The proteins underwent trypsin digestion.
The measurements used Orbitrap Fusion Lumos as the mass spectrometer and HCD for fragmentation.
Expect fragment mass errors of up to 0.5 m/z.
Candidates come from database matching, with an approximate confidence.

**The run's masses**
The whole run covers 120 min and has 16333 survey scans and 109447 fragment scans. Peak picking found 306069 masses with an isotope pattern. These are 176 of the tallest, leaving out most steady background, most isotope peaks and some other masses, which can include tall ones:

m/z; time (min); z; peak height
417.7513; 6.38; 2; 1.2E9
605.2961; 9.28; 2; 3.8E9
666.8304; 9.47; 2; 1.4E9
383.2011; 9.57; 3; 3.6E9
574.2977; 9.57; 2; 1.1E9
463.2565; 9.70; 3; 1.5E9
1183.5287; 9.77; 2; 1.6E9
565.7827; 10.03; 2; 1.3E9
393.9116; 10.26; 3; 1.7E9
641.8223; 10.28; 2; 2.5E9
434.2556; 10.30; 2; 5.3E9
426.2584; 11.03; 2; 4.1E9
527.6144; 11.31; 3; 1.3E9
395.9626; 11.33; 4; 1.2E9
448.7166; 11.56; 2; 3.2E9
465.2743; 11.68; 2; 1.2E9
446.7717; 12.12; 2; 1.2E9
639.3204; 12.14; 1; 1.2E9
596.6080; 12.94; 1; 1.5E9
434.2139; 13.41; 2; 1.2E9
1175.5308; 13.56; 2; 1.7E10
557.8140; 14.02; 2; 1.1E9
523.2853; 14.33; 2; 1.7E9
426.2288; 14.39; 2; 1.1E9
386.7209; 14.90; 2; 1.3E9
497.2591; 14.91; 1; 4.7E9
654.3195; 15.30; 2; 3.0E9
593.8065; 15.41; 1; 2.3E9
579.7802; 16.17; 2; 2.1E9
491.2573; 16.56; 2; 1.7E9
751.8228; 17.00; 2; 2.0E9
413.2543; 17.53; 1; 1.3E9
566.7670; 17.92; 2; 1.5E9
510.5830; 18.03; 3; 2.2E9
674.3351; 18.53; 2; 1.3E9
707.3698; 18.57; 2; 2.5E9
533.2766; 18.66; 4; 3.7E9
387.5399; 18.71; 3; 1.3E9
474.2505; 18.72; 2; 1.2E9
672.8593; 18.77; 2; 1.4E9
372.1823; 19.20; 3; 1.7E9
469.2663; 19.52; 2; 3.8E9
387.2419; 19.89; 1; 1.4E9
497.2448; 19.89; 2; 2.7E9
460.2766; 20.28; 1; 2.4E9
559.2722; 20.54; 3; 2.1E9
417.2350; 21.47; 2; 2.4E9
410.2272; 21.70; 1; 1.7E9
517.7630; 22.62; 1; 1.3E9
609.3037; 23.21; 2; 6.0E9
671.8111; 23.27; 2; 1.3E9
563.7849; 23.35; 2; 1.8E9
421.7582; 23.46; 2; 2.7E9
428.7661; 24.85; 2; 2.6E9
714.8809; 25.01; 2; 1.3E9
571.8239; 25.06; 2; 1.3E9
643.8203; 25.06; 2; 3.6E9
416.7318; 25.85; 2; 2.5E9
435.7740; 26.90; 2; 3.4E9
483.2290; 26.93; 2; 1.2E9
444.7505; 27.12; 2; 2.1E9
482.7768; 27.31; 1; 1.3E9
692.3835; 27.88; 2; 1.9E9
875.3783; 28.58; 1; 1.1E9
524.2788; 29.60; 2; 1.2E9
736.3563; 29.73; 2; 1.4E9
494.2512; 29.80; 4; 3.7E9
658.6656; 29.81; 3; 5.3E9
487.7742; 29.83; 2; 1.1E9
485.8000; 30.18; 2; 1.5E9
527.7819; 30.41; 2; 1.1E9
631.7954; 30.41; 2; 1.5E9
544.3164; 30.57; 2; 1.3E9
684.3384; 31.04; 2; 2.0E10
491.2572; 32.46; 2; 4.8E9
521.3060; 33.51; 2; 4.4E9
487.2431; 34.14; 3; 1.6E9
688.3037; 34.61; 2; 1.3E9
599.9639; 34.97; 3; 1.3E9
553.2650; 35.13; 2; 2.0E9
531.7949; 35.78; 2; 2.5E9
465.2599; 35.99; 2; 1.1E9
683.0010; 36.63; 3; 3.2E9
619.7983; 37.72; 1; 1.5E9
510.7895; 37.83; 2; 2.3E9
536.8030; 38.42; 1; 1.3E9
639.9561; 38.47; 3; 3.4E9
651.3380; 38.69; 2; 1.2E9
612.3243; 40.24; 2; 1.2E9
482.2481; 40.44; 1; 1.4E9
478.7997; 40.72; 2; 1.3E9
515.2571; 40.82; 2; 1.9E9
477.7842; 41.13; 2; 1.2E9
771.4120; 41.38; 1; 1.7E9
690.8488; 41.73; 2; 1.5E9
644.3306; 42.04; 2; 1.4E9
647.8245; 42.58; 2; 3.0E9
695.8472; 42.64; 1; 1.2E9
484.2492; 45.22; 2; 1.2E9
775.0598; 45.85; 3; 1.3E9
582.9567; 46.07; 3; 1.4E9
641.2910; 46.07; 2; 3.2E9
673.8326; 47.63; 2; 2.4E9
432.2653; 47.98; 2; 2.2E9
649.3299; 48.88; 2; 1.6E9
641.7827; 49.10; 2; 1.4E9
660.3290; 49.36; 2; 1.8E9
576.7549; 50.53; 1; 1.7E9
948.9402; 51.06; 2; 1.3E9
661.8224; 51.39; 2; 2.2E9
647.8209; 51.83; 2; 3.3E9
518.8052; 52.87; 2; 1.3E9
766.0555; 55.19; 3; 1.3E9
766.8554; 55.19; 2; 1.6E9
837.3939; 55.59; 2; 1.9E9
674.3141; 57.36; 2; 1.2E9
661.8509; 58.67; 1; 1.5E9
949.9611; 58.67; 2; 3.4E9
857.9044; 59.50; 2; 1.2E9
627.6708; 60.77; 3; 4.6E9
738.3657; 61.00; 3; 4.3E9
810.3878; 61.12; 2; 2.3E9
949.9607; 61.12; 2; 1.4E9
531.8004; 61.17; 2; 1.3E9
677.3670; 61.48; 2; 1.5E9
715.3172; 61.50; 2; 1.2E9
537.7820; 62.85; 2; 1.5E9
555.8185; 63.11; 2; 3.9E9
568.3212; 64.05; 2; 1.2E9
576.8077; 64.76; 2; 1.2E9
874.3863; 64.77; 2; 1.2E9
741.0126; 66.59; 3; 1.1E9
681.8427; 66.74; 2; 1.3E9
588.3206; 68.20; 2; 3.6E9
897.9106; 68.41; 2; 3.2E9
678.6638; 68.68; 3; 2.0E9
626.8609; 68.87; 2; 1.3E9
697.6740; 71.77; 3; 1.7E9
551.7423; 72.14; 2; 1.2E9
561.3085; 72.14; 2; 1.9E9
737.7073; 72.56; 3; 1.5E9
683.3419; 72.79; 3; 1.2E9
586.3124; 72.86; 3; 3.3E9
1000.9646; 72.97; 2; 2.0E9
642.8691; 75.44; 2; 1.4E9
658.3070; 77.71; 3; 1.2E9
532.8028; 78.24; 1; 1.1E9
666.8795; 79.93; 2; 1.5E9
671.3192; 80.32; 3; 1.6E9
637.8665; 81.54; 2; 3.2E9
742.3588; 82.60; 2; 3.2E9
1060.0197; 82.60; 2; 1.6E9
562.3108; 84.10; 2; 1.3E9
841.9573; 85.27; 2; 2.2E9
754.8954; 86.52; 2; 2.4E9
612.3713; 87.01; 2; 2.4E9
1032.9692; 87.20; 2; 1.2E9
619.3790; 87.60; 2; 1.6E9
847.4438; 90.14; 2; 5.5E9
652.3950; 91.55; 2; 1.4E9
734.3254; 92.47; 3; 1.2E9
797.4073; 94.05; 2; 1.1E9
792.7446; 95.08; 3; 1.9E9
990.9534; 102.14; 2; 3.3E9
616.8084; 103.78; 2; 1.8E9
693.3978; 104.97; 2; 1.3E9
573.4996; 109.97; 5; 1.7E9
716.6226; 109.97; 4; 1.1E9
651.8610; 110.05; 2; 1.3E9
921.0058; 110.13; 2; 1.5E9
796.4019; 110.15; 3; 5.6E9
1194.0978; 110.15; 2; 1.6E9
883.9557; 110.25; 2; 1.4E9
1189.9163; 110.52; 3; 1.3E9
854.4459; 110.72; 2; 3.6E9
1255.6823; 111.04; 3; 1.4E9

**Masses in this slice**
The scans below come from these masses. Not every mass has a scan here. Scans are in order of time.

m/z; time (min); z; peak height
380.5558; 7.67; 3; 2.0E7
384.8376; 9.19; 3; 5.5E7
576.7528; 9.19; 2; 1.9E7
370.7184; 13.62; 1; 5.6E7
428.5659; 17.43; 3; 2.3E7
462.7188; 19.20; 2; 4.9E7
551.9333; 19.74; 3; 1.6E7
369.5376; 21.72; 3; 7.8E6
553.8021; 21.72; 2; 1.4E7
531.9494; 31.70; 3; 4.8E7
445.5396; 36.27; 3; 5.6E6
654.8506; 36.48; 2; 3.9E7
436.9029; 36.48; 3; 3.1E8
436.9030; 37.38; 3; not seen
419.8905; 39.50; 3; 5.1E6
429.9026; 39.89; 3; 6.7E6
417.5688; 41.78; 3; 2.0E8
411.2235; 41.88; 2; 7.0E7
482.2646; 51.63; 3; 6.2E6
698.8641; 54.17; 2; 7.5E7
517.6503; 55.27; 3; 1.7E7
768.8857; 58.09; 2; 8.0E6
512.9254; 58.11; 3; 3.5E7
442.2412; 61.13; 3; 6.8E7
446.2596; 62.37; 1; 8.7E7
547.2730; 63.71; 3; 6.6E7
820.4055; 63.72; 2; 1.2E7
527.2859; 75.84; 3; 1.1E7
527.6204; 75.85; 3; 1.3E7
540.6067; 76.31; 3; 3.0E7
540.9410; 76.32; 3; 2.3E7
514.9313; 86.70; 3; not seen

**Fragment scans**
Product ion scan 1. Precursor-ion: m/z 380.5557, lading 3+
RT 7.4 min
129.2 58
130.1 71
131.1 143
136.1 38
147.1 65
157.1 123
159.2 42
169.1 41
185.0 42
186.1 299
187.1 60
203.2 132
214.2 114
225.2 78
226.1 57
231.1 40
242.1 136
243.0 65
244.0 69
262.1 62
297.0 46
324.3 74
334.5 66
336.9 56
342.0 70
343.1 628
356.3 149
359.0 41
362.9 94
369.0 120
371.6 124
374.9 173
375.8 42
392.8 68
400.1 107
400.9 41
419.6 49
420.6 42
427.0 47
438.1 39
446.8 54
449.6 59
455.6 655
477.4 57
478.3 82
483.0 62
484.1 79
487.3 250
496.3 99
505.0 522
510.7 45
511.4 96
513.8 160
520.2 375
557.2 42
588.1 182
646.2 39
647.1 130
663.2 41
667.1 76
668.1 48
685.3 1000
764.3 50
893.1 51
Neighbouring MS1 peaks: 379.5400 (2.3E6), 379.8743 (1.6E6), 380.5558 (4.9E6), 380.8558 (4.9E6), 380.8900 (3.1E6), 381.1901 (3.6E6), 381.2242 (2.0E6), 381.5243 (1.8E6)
Plausible peptides: {"LQNVPTSPRK": "almost certain"}
What each peak is:
y1-NH3	130.1
y1	147.1
a2	214.2
b2	242.1
y6++ or y9+++	343.1
b3	356.3
p-H2O+++	374.9
y7++	392.8
y3	400.1
y4	487.3
y9-H2O++	505.0
y9++	513.8
y5	588.1
y6	685.3

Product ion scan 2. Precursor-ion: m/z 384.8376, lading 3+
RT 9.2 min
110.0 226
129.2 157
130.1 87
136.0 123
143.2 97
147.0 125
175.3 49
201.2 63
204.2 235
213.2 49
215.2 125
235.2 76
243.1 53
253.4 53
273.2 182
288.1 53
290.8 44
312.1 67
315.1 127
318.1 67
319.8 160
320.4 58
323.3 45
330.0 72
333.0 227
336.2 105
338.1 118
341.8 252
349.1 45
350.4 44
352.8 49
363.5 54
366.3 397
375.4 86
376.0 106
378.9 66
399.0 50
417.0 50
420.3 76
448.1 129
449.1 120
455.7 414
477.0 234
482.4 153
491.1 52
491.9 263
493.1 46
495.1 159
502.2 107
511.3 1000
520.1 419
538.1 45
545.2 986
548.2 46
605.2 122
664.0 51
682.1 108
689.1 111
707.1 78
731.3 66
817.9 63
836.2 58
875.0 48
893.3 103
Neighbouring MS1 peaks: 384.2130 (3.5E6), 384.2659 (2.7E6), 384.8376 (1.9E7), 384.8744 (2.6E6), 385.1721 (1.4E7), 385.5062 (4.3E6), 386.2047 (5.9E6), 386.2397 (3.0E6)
Plausible peptides: {"IEC[Nethylmaleimide]HPDEGK": "almost certain"}
What each peak is:
H immonium	110.0
y1	147.0
b2	243.1
y5++	273.2
y3-H2O	315.1
y6++	341.8
y4	448.1
y7++	455.7
y8-H2O++	511.3
y8++	520.1
y5	545.2
y6	682.1
y7-NH3	893.3

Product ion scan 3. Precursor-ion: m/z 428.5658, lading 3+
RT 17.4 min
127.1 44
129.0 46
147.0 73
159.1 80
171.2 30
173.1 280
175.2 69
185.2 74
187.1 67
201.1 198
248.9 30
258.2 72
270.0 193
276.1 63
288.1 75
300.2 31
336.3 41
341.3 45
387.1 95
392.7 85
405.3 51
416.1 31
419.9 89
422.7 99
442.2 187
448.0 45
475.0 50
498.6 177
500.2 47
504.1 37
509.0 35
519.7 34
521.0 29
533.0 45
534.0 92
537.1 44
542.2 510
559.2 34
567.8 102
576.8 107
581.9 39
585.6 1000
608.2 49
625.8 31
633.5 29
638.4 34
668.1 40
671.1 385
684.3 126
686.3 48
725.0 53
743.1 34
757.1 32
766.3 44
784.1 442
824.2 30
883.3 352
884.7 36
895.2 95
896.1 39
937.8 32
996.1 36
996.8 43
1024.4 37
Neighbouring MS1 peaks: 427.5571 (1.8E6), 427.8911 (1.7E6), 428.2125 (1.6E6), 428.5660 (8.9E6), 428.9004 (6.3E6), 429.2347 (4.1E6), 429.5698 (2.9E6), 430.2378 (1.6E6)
Plausible peptides: {"ISSIVLHEEEK": "almost certain"}
What each peak is:
y1	147.0
a2	173.1
b2	201.1
b3-H2O	270.0
y2	276.1
b3	288.1
y5++	336.3
y3-H2O	387.1
y6++	392.7
p-H2O+++	422.7
y7++	442.2
y8++	498.6
b5	500.2
y4	534.0
y9++	542.2
y10-H2O++	576.8
y10++	585.6
y5	671.1
y6	784.1
y7	883.3

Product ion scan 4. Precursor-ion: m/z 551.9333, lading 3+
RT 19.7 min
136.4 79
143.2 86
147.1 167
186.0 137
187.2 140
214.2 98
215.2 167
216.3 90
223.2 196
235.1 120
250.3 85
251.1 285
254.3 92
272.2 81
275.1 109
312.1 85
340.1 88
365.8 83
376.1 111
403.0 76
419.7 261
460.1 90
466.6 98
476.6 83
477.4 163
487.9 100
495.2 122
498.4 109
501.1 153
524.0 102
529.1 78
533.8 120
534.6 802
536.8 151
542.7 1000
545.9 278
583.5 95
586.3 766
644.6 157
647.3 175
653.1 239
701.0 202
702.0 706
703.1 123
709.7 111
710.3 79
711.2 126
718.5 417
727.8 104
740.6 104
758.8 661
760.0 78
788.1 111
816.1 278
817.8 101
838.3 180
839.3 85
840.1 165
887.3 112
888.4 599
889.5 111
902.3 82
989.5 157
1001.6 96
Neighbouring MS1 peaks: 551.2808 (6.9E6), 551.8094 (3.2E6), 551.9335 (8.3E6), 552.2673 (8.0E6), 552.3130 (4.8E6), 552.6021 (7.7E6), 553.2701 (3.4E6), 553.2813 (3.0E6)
Plausible peptides: {"HLDSEAYHDPLTGAK": "almost certain"}
What each peak is:
y1	147.1
b2	251.1
y3	275.1
y4	376.1
y8++	419.7
b8++	477.4
y9++	501.1
b9++	534.6
y10++	536.8
p-H2O+++	545.9
b10++	583.5
y6	586.3
y12++	644.6
b6	653.1
y13++	702.0
b13++	718.5
y14++	758.8
b7	816.1
y8	838.3
y8 iso1	839.3
y9	1001.6

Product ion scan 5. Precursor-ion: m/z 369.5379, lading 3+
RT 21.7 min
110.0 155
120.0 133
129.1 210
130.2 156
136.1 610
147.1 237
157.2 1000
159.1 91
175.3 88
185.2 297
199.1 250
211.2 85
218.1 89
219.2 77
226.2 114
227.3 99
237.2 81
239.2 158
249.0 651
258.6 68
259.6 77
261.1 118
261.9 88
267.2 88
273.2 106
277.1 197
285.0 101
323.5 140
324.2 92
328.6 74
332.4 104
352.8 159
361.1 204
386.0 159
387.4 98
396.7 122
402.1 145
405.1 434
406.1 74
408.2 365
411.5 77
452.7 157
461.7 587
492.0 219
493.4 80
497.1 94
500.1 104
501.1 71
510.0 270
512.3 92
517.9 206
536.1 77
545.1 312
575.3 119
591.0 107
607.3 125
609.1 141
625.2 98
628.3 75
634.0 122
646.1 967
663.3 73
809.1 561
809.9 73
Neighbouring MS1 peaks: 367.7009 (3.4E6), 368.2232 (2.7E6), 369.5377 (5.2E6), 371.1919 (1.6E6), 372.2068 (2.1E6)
Plausible peptides: {"ALLYTHFNK": "almost certain"}
What each peak is:
H immonium	110.0
F immonium	120.0
y1-H2O	129.1
Y immonium	136.1
y1	147.1
a2	157.2
b2	185.2
y2	261.1
y5++	323.5
y6++	405.1
y3	408.2
y7++	461.7
y4	545.1
y5-H2O	628.3
y5	646.1
y6	809.1
y6 iso1	809.9

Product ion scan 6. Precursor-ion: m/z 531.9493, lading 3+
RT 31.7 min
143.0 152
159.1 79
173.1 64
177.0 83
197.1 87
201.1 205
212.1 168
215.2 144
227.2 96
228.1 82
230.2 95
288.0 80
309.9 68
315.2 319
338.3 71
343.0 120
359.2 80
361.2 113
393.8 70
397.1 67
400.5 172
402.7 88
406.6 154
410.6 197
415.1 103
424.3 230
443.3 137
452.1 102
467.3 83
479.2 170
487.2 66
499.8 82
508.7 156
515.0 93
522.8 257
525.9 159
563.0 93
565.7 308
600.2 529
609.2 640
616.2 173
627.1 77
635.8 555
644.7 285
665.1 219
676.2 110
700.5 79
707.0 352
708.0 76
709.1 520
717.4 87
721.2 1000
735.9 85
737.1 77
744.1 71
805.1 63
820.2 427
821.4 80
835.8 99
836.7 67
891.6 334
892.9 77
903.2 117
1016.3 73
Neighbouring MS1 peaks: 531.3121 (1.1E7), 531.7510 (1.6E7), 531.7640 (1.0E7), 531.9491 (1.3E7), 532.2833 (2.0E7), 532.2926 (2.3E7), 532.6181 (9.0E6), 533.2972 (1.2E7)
Plausible peptides: {"RPGGHLVSVLNSAEAS": "almost certain"}
What each peak is:
y2-H2O	159.1
y2	177.0
y3-H2O	288.0
b6++	309.9
y4-H2O or b7++	359.2
b8-H2O++	393.8
b8++	402.7
b9-H2O++	443.3
b5-H2O	487.2
b10-H2O++	499.8
b10++	508.7
b11++	565.7
b6-H2O or b12-H2O++	600.2
b12++	609.2
b13-H2O++	635.8
b14++	709.1
b7	717.4
b15-H2O++	735.9

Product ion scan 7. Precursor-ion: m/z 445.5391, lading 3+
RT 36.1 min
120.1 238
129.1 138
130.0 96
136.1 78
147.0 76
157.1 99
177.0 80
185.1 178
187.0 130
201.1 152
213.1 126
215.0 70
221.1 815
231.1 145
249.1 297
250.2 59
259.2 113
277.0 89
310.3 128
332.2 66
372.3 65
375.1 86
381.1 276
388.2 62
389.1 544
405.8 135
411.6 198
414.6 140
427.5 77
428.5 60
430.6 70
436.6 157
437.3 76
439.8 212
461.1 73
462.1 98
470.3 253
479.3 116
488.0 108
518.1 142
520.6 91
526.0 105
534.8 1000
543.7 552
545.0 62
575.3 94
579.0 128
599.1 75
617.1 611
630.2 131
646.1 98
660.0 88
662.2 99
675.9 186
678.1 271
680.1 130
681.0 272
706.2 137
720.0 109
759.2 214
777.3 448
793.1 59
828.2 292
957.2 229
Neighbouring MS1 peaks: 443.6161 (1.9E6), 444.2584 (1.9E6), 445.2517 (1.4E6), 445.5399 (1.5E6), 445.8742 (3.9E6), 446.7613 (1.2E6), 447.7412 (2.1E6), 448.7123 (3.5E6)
Plausible peptides: {"TFEEFYHAYK": "almost certain"}
What each peak is:
F immonium	120.1
Y immonium	136.1
y1	147.0
a2	221.1
b2	249.1
y5-H2O++	332.2
y3	381.1
y6++	414.6
y7++	479.3
y4	518.1
y8-H2O++	534.8
y8++	543.7
y9++	617.1
y5	681.0
y6	828.2
y7	957.2

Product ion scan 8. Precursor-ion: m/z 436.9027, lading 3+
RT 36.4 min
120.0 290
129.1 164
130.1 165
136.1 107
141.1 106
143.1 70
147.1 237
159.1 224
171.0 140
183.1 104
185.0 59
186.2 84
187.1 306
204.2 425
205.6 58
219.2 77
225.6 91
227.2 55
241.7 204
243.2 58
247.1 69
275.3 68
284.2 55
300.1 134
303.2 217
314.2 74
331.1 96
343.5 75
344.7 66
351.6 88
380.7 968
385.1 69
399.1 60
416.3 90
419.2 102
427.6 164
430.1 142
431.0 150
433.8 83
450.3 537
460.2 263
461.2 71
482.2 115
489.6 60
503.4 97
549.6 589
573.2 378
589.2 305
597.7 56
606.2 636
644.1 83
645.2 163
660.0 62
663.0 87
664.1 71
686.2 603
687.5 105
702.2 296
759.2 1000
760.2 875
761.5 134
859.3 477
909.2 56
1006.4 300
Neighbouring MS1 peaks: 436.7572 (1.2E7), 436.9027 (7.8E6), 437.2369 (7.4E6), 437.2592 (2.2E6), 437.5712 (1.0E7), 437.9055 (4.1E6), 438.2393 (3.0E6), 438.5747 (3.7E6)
Plausible peptides: {"PIRDYDVFVGK": "almost certain"}
What each peak is:
F immonium	120.0
y1-H2O	129.1
y1-NH3	130.1
Y immonium	136.1
y1	147.1
a2	183.1
y2	204.2
y4++	225.6
b4++	241.7
y5++	275.3
y3	303.2
b5-H2O++	314.2
b6++	380.7
b7++	430.1
p-H2O+++	431.0
y4	450.3
b4	482.2
y9++ or y5	549.6
y10++	606.2
b5	645.2
b7	859.3
b8	1006.4

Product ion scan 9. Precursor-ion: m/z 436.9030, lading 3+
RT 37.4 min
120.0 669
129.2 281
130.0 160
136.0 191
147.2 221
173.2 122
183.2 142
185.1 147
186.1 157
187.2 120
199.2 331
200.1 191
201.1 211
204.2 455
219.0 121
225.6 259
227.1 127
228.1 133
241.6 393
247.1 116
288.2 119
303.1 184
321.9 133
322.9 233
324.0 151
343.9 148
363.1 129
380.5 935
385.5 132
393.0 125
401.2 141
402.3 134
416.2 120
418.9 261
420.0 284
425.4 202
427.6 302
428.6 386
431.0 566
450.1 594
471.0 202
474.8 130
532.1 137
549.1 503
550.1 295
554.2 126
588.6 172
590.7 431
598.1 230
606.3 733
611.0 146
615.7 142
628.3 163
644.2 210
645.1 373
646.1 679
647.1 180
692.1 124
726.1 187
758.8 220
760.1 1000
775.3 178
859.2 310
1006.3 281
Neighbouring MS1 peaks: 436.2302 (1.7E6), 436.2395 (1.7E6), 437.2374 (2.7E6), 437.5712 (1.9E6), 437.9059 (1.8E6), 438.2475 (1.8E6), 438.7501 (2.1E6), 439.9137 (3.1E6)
Same precursor as scan 8. The peaks in common include that scan's b6++, b7, b8, y2, y3, y4, y4++ and y10++.
Plausible peptides: {"PIRDYDVFVGK": "almost certain"}
What each peak is:
F immonium	120.0
Y immonium	136.0
y2	204.2
y4++	225.6
b4++	241.6
y3	303.1
b5++	322.9
b6++	380.5
p-H2O+++	431.0
y4	450.1
y5	549.1
y10++	606.3
b5	645.1
b6	760.1
b7	859.2
b8	1006.3

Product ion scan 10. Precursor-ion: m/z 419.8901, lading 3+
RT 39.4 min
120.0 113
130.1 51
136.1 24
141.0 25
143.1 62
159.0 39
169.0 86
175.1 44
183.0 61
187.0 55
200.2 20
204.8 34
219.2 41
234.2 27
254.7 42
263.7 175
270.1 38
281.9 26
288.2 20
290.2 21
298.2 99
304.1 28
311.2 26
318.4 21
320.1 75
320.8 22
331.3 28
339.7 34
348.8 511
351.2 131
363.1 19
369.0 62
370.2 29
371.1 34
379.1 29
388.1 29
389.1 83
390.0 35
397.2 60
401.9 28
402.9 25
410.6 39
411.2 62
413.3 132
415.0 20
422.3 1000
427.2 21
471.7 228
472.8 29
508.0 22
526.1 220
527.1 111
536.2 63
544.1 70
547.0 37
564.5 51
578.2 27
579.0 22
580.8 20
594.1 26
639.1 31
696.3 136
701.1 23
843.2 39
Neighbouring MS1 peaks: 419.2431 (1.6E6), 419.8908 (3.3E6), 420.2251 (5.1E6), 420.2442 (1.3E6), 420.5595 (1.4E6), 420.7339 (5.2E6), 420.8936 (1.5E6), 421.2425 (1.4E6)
Plausible peptides: {"EGEVFGIHTIR": "almost certain"}
What each peak is:
F immonium	120.0
a2	159.0
b2-H2O	169.0
y1	175.1
b2	187.0
y4++	263.7
b3-H2O	298.2
y5++	320.1
y6++	348.8
y3	389.1
y7-H2O++	413.3
b4	415.0
y7++	422.3
y8++	471.7
y4	526.1
y9++	536.2
y6	696.3
y7	843.2

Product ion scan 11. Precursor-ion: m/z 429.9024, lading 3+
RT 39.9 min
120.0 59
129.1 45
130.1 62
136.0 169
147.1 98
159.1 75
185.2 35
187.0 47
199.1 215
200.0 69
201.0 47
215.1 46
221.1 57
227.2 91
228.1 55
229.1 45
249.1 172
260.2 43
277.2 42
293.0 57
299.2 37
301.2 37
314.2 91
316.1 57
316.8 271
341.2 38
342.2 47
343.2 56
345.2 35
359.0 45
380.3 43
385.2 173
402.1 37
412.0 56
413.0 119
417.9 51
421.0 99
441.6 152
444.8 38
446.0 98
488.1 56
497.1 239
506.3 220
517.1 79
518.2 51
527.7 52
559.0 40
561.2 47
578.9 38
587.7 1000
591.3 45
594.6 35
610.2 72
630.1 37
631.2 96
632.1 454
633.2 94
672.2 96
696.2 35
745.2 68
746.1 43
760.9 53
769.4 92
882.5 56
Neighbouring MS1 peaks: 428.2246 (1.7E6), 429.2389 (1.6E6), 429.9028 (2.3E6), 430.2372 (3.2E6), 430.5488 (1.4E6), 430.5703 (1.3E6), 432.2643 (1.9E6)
Plausible peptides: {"LYEIHADSVIK": "almost certain"}
What each peak is:
Y immonium	136.0
y1	147.1
a2	249.1
b2	277.2
y6++	316.8
y3-H2O	341.2
y3	359.0
y7++	385.2
y8++	441.6
y4	446.0
y9++	506.3
y5	561.2
y10++	587.7
y6	632.1
y6 iso1	633.2
y7	769.4
y8	882.5

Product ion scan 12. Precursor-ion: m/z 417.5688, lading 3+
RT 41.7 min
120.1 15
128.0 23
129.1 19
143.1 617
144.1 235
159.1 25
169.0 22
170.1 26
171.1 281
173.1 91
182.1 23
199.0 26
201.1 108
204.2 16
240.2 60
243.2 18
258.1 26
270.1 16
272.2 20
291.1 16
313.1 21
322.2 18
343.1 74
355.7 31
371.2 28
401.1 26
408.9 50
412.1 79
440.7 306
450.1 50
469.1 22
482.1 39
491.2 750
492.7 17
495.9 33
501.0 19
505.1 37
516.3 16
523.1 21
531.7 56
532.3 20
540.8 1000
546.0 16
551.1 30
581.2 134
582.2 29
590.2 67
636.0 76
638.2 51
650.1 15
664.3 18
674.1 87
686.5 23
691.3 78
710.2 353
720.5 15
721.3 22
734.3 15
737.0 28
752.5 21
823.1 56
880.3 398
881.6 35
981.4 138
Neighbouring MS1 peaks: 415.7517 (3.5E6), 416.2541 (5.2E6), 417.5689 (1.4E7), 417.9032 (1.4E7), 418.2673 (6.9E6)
Plausible peptides: {"AVVTGIEMFRK": "almost certain"}
What each peak is:
b2	171.1
a4	343.1
y5++	355.7
b4	371.2
b8++	401.1
y6++	412.1
y7++	440.7
y3	450.1
y8-H2O++	482.1
y8++	491.2
b6-H2O	523.1
y9-H2O++	531.7
y9++	540.8
y4	581.2
y4 iso1	582.2
y10++	590.2
y5	710.2
y7	880.3
y8	981.4

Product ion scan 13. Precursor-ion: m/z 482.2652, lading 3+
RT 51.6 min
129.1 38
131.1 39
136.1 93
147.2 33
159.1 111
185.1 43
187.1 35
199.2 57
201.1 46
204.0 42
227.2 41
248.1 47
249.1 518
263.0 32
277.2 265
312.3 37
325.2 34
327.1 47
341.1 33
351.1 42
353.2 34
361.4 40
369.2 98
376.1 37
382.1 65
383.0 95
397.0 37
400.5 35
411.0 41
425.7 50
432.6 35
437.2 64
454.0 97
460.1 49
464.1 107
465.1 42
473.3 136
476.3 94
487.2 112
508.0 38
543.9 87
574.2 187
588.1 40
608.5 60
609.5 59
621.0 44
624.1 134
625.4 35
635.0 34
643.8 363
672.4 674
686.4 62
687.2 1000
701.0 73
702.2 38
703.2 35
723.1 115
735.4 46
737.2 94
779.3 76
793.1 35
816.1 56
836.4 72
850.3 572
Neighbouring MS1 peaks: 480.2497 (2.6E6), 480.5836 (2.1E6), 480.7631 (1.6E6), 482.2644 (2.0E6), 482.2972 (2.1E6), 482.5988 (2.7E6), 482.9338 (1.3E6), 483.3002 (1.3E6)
Plausible peptides: {"TGAELHIVGYSLGK": "almost certain"}
What each peak is:
Y immonium	136.1
b2 or y3++	159.1
y2	204.0
b4-H2O	341.1
b5-H2O	454.0
p-H2O+++	476.3
y9++	487.2
y10++	543.9
y6	624.1
y12++	643.8
y13++	672.4
y7	723.1
y8	836.4

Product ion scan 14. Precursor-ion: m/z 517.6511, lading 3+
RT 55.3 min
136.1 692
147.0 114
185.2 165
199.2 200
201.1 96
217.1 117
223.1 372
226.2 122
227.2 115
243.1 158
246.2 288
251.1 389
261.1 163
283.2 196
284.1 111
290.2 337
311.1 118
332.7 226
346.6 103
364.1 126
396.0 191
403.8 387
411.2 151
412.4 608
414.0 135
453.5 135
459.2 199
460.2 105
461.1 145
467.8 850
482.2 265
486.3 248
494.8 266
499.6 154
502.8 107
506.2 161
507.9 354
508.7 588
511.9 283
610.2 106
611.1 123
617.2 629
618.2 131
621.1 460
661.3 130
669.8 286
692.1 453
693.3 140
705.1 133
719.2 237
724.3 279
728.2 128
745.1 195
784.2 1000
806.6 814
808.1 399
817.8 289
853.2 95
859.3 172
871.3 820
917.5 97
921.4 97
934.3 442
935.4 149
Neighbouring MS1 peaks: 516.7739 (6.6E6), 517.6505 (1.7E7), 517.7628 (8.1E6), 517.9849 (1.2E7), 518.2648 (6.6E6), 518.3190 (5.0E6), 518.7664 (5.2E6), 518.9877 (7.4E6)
Plausible peptides: {"IVRLPLNQVGSLNK": "almost certain"}
What each peak is:
y1	147.0
b3++ or a2	185.2
y2-H2O	243.1
y2	261.1
b5++	290.2
b6++	346.6
b7++	403.8
y4	461.1
b8++	467.8
b4	482.2
y6	617.2
y6 iso1	618.2
y12++	669.8
b6	692.1
b6 iso1	693.3
y13++	719.2
y7	745.1
y8	859.3
b8	934.3
b8 iso1	935.4

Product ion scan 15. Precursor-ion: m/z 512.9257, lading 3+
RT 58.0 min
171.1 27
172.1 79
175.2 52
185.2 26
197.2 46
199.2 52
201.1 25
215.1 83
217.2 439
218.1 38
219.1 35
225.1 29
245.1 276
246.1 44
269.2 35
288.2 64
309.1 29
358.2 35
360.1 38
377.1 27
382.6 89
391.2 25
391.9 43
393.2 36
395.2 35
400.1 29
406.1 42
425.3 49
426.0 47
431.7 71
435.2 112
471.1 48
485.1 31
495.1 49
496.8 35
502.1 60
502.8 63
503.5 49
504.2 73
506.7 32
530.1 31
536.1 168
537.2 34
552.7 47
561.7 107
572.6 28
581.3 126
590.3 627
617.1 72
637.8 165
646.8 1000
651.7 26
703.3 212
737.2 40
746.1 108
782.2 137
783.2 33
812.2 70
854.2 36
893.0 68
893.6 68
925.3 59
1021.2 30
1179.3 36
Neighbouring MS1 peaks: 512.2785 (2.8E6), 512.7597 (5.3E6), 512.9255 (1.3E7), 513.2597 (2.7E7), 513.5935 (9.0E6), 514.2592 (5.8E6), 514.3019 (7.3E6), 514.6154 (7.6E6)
Plausible peptides: {"MLIGTQFESHFAR": "almost certain"}
What each peak is:
a2	217.2
b2	245.1
b3	358.2
b9++	504.2
y4	530.1
y9++	561.7
b10++	572.6
y10-H2O++	581.3
y10++	590.3
y5	617.1
y11-H2O++ or b11-NH3++	637.8
y11++	646.8
y12++	703.3
y6	746.1
y8	1021.2
y10	1179.3

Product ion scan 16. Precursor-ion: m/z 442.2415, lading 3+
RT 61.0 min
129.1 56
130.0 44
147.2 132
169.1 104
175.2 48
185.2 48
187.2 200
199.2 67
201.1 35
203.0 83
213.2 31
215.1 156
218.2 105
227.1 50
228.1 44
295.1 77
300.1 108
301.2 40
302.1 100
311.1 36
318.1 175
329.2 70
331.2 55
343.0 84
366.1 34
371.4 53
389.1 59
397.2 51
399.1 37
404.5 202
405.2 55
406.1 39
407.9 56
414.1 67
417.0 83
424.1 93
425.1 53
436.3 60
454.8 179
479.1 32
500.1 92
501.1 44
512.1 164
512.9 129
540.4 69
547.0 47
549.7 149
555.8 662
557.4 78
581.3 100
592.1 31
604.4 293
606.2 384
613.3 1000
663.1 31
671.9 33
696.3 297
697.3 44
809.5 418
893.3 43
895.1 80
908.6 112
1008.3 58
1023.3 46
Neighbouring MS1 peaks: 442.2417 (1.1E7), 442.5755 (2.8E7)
Plausible peptides: {"VDSDVIDHLIAK": "almost certain"}
What each peak is:
y1-H2O	129.1
y1	147.2
a2	187.2
y2-NH3	201.1
b2	215.1
y2	218.2
b3	302.1
y3	331.2
b4-H2O	399.1
y7++	405.2
b4	417.0
y8++	454.8
y9++	512.1
y10++	555.8
y5	581.3
y11-H2O++	604.4
y11++	613.3
y6	696.3
y6 iso1	697.3
y7	809.5
y8	908.6

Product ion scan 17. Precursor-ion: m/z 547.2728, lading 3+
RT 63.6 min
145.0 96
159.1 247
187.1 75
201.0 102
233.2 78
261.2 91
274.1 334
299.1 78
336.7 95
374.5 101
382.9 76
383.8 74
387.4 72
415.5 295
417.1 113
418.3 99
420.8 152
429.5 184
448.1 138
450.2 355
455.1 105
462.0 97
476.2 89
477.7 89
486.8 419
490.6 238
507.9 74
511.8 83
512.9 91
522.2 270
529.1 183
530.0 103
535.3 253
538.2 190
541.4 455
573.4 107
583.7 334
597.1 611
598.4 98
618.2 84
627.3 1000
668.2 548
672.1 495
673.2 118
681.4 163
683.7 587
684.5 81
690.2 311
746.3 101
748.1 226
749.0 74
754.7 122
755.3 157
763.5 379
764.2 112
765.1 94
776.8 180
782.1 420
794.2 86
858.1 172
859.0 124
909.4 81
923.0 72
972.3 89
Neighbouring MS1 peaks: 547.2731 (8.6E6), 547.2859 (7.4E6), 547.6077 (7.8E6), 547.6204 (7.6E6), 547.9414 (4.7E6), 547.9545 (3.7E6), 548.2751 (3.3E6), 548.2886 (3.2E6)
Plausible peptides: {"IFRPASWNAFGMDK": "almost certain"}
What each peak is:
y5++	299.1
b6++	336.7
b3	417.1
b7-H2O++	420.8
b7++	429.5
y4	450.2
b8-H2O++	477.7
b8++	486.8
b9++	522.2
p-H2O+++	541.4
y5	597.1
y6	668.2
b6	672.1
b6 iso1	673.2
y12++ or b12++	690.2
y13++	763.5
y7	782.1
b7	858.1
b8	972.3

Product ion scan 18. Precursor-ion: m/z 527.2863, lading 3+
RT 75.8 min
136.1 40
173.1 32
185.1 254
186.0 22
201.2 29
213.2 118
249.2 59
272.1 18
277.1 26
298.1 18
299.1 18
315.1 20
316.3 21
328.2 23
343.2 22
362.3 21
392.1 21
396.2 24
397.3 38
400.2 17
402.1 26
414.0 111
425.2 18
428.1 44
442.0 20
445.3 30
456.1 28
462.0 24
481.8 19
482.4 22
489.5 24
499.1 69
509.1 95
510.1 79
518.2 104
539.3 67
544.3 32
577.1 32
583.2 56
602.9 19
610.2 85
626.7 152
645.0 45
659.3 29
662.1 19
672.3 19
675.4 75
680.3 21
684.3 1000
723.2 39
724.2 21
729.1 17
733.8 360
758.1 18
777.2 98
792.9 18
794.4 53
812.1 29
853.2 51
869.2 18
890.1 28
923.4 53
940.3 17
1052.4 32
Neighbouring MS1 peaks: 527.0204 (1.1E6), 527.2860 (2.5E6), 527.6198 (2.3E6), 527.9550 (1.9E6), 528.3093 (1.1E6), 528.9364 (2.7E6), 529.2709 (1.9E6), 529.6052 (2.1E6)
Plausible peptides: {"IVDSLEEAIAHINR": "almost certain"}
What each peak is:
a2	185.1
b2	213.2
b3	328.2
y3	402.1
y9-NH3++ or y9-H2O++	518.2
y4	539.3
y10++	583.2
y5	610.2
y11++	626.7
y12++	684.3
y6	723.2
y6 iso1	724.2
y13++	733.8
y7	794.4
y8	923.4
y9	1052.4

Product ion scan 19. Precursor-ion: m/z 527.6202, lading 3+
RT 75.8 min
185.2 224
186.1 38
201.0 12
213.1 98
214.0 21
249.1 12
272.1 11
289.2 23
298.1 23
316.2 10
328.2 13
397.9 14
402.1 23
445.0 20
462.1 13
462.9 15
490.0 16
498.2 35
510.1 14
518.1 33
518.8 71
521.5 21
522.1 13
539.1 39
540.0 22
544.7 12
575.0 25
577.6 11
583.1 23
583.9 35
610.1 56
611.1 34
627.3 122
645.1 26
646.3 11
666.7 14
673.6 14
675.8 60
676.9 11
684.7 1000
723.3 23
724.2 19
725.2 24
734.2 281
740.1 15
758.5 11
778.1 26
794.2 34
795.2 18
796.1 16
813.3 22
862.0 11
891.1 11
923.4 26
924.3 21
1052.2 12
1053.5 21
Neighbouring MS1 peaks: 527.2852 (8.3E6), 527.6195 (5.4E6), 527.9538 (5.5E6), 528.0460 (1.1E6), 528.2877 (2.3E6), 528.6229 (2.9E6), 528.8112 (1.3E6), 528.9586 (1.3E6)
Plausible peptides: {"IVDSLEEAIAHINR selected as M+1": "almost certain"}
What each peak is:
a2	185.2
b2	213.1
y2	289.2
y3	402.1
y4	539.1
y10++	583.1
y5	610.1
y11++	627.3
y12++	684.7
y6	723.3
y13++	734.2
y7	794.2
y7 iso1	795.2
y8	923.4

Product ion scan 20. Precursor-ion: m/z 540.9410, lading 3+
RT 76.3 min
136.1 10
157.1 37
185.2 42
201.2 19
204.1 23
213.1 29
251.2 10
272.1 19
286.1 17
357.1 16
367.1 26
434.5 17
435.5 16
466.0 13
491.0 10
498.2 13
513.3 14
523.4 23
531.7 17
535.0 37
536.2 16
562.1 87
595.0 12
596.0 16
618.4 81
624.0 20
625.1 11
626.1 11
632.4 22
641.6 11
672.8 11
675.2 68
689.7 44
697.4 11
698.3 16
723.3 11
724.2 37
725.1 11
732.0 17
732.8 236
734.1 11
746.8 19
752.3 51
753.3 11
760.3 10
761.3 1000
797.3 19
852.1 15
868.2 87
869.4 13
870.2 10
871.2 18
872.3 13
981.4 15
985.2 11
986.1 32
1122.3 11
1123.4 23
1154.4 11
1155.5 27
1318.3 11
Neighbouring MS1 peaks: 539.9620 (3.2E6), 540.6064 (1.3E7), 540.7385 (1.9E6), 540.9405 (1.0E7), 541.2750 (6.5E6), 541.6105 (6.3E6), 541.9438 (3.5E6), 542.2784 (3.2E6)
Plausible peptides: {"VGDILHNFEEVYGK selected as M+1": "almost certain"}
What each peak is:
b2	157.1
y2	204.1
y9++	562.1
y10++ or b11-H2O++	618.4
y11++	675.2
y6	724.2
y6 iso1	725.1
y12++	732.8
y13++	761.3

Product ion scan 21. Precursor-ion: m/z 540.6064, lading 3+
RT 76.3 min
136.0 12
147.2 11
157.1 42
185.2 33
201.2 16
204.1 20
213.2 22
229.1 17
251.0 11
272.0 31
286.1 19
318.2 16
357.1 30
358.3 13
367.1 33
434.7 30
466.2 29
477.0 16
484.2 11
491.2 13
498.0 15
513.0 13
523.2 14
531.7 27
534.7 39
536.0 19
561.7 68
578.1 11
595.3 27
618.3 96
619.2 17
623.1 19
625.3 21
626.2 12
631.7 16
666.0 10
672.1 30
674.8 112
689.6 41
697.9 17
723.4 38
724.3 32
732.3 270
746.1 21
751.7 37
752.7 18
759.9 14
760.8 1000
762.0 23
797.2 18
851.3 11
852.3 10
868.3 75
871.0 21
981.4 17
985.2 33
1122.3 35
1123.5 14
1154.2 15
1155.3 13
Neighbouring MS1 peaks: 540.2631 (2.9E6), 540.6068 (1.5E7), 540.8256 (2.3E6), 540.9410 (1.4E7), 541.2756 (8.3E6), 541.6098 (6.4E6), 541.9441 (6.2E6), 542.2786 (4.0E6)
Plausible peptides: {"VGDILHNFEEVYGK": "almost certain"}
What each peak is:
b2	157.1
b3	272.0
a4	357.1
y4	466.2
p-H2O+++	534.7
y9++	561.7
y5	595.3
y10++ or b11-H2O++	618.3
y11++	674.8
y12-H2O++	723.4
y12++	732.3
y13++	760.8
y9	1122.3
y9 iso1	1123.5

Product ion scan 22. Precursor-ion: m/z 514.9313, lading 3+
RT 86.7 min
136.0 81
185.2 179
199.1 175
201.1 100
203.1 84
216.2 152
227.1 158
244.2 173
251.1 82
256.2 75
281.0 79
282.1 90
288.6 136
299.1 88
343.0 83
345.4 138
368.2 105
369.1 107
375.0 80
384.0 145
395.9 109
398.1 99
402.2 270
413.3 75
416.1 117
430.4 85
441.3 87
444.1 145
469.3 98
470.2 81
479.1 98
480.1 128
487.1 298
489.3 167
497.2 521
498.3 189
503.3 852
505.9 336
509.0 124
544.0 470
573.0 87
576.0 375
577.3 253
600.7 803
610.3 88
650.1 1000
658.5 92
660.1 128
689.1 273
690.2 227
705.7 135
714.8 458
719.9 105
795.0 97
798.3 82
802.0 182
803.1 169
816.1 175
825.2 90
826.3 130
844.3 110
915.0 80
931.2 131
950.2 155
Plausible peptides: {"NEVIHFLLSNC[Nethylmaleimide]K selected as M+1": "almost certain"}
What each peak is:
b3	343.0
y2	375.0
y8++	544.0
y4	576.0
y9++	600.7
y10++	650.1
y5	689.1
y11++	714.8

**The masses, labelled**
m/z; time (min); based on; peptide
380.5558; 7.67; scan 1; LQNVPTSPRK
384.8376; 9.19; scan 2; IEC[Nethylmaleimide]HPDEGK
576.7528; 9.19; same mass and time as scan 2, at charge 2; IEC[Nethylmaleimide]HPDEGK
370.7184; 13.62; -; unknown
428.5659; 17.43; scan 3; ISSIVLHEEEK
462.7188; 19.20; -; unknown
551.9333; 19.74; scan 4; HLDSEAYHDPLTGAK
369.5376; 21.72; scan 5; ALLYTHFNK
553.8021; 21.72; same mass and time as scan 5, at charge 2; ALLYTHFNK
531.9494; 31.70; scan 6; RPGGHLVSVLNSAEAS
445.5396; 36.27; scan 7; TFEEFYHAYK
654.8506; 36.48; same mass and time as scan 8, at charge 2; PIRDYDVFVGK
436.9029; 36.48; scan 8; PIRDYDVFVGK
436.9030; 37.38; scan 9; PIRDYDVFVGK
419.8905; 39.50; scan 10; EGEVFGIHTIR
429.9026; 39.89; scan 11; LYEIHADSVIK
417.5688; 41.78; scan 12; AVVTGIEMFRK
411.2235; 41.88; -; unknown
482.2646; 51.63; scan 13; TGAELHIVGYSLGK
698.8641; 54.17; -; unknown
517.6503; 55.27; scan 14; IVRLPLNQVGSLNK
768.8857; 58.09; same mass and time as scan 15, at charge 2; MLIGTQFESHFAR
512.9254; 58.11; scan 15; MLIGTQFESHFAR
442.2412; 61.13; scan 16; VDSDVIDHLIAK
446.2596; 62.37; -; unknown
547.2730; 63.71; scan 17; IFRPASWNAFGMDK
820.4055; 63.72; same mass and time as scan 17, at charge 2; IFRPASWNAFGMDK
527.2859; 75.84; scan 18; IVDSLEEAIAHINR
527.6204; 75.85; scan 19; IVDSLEEAIAHINR selected as M+1
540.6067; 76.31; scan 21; VGDILHNFEEVYGK
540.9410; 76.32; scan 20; VGDILHNFEEVYGK selected as M+1
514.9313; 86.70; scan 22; NEVIHFLLSNC[Nethylmaleimide]K selected as M+1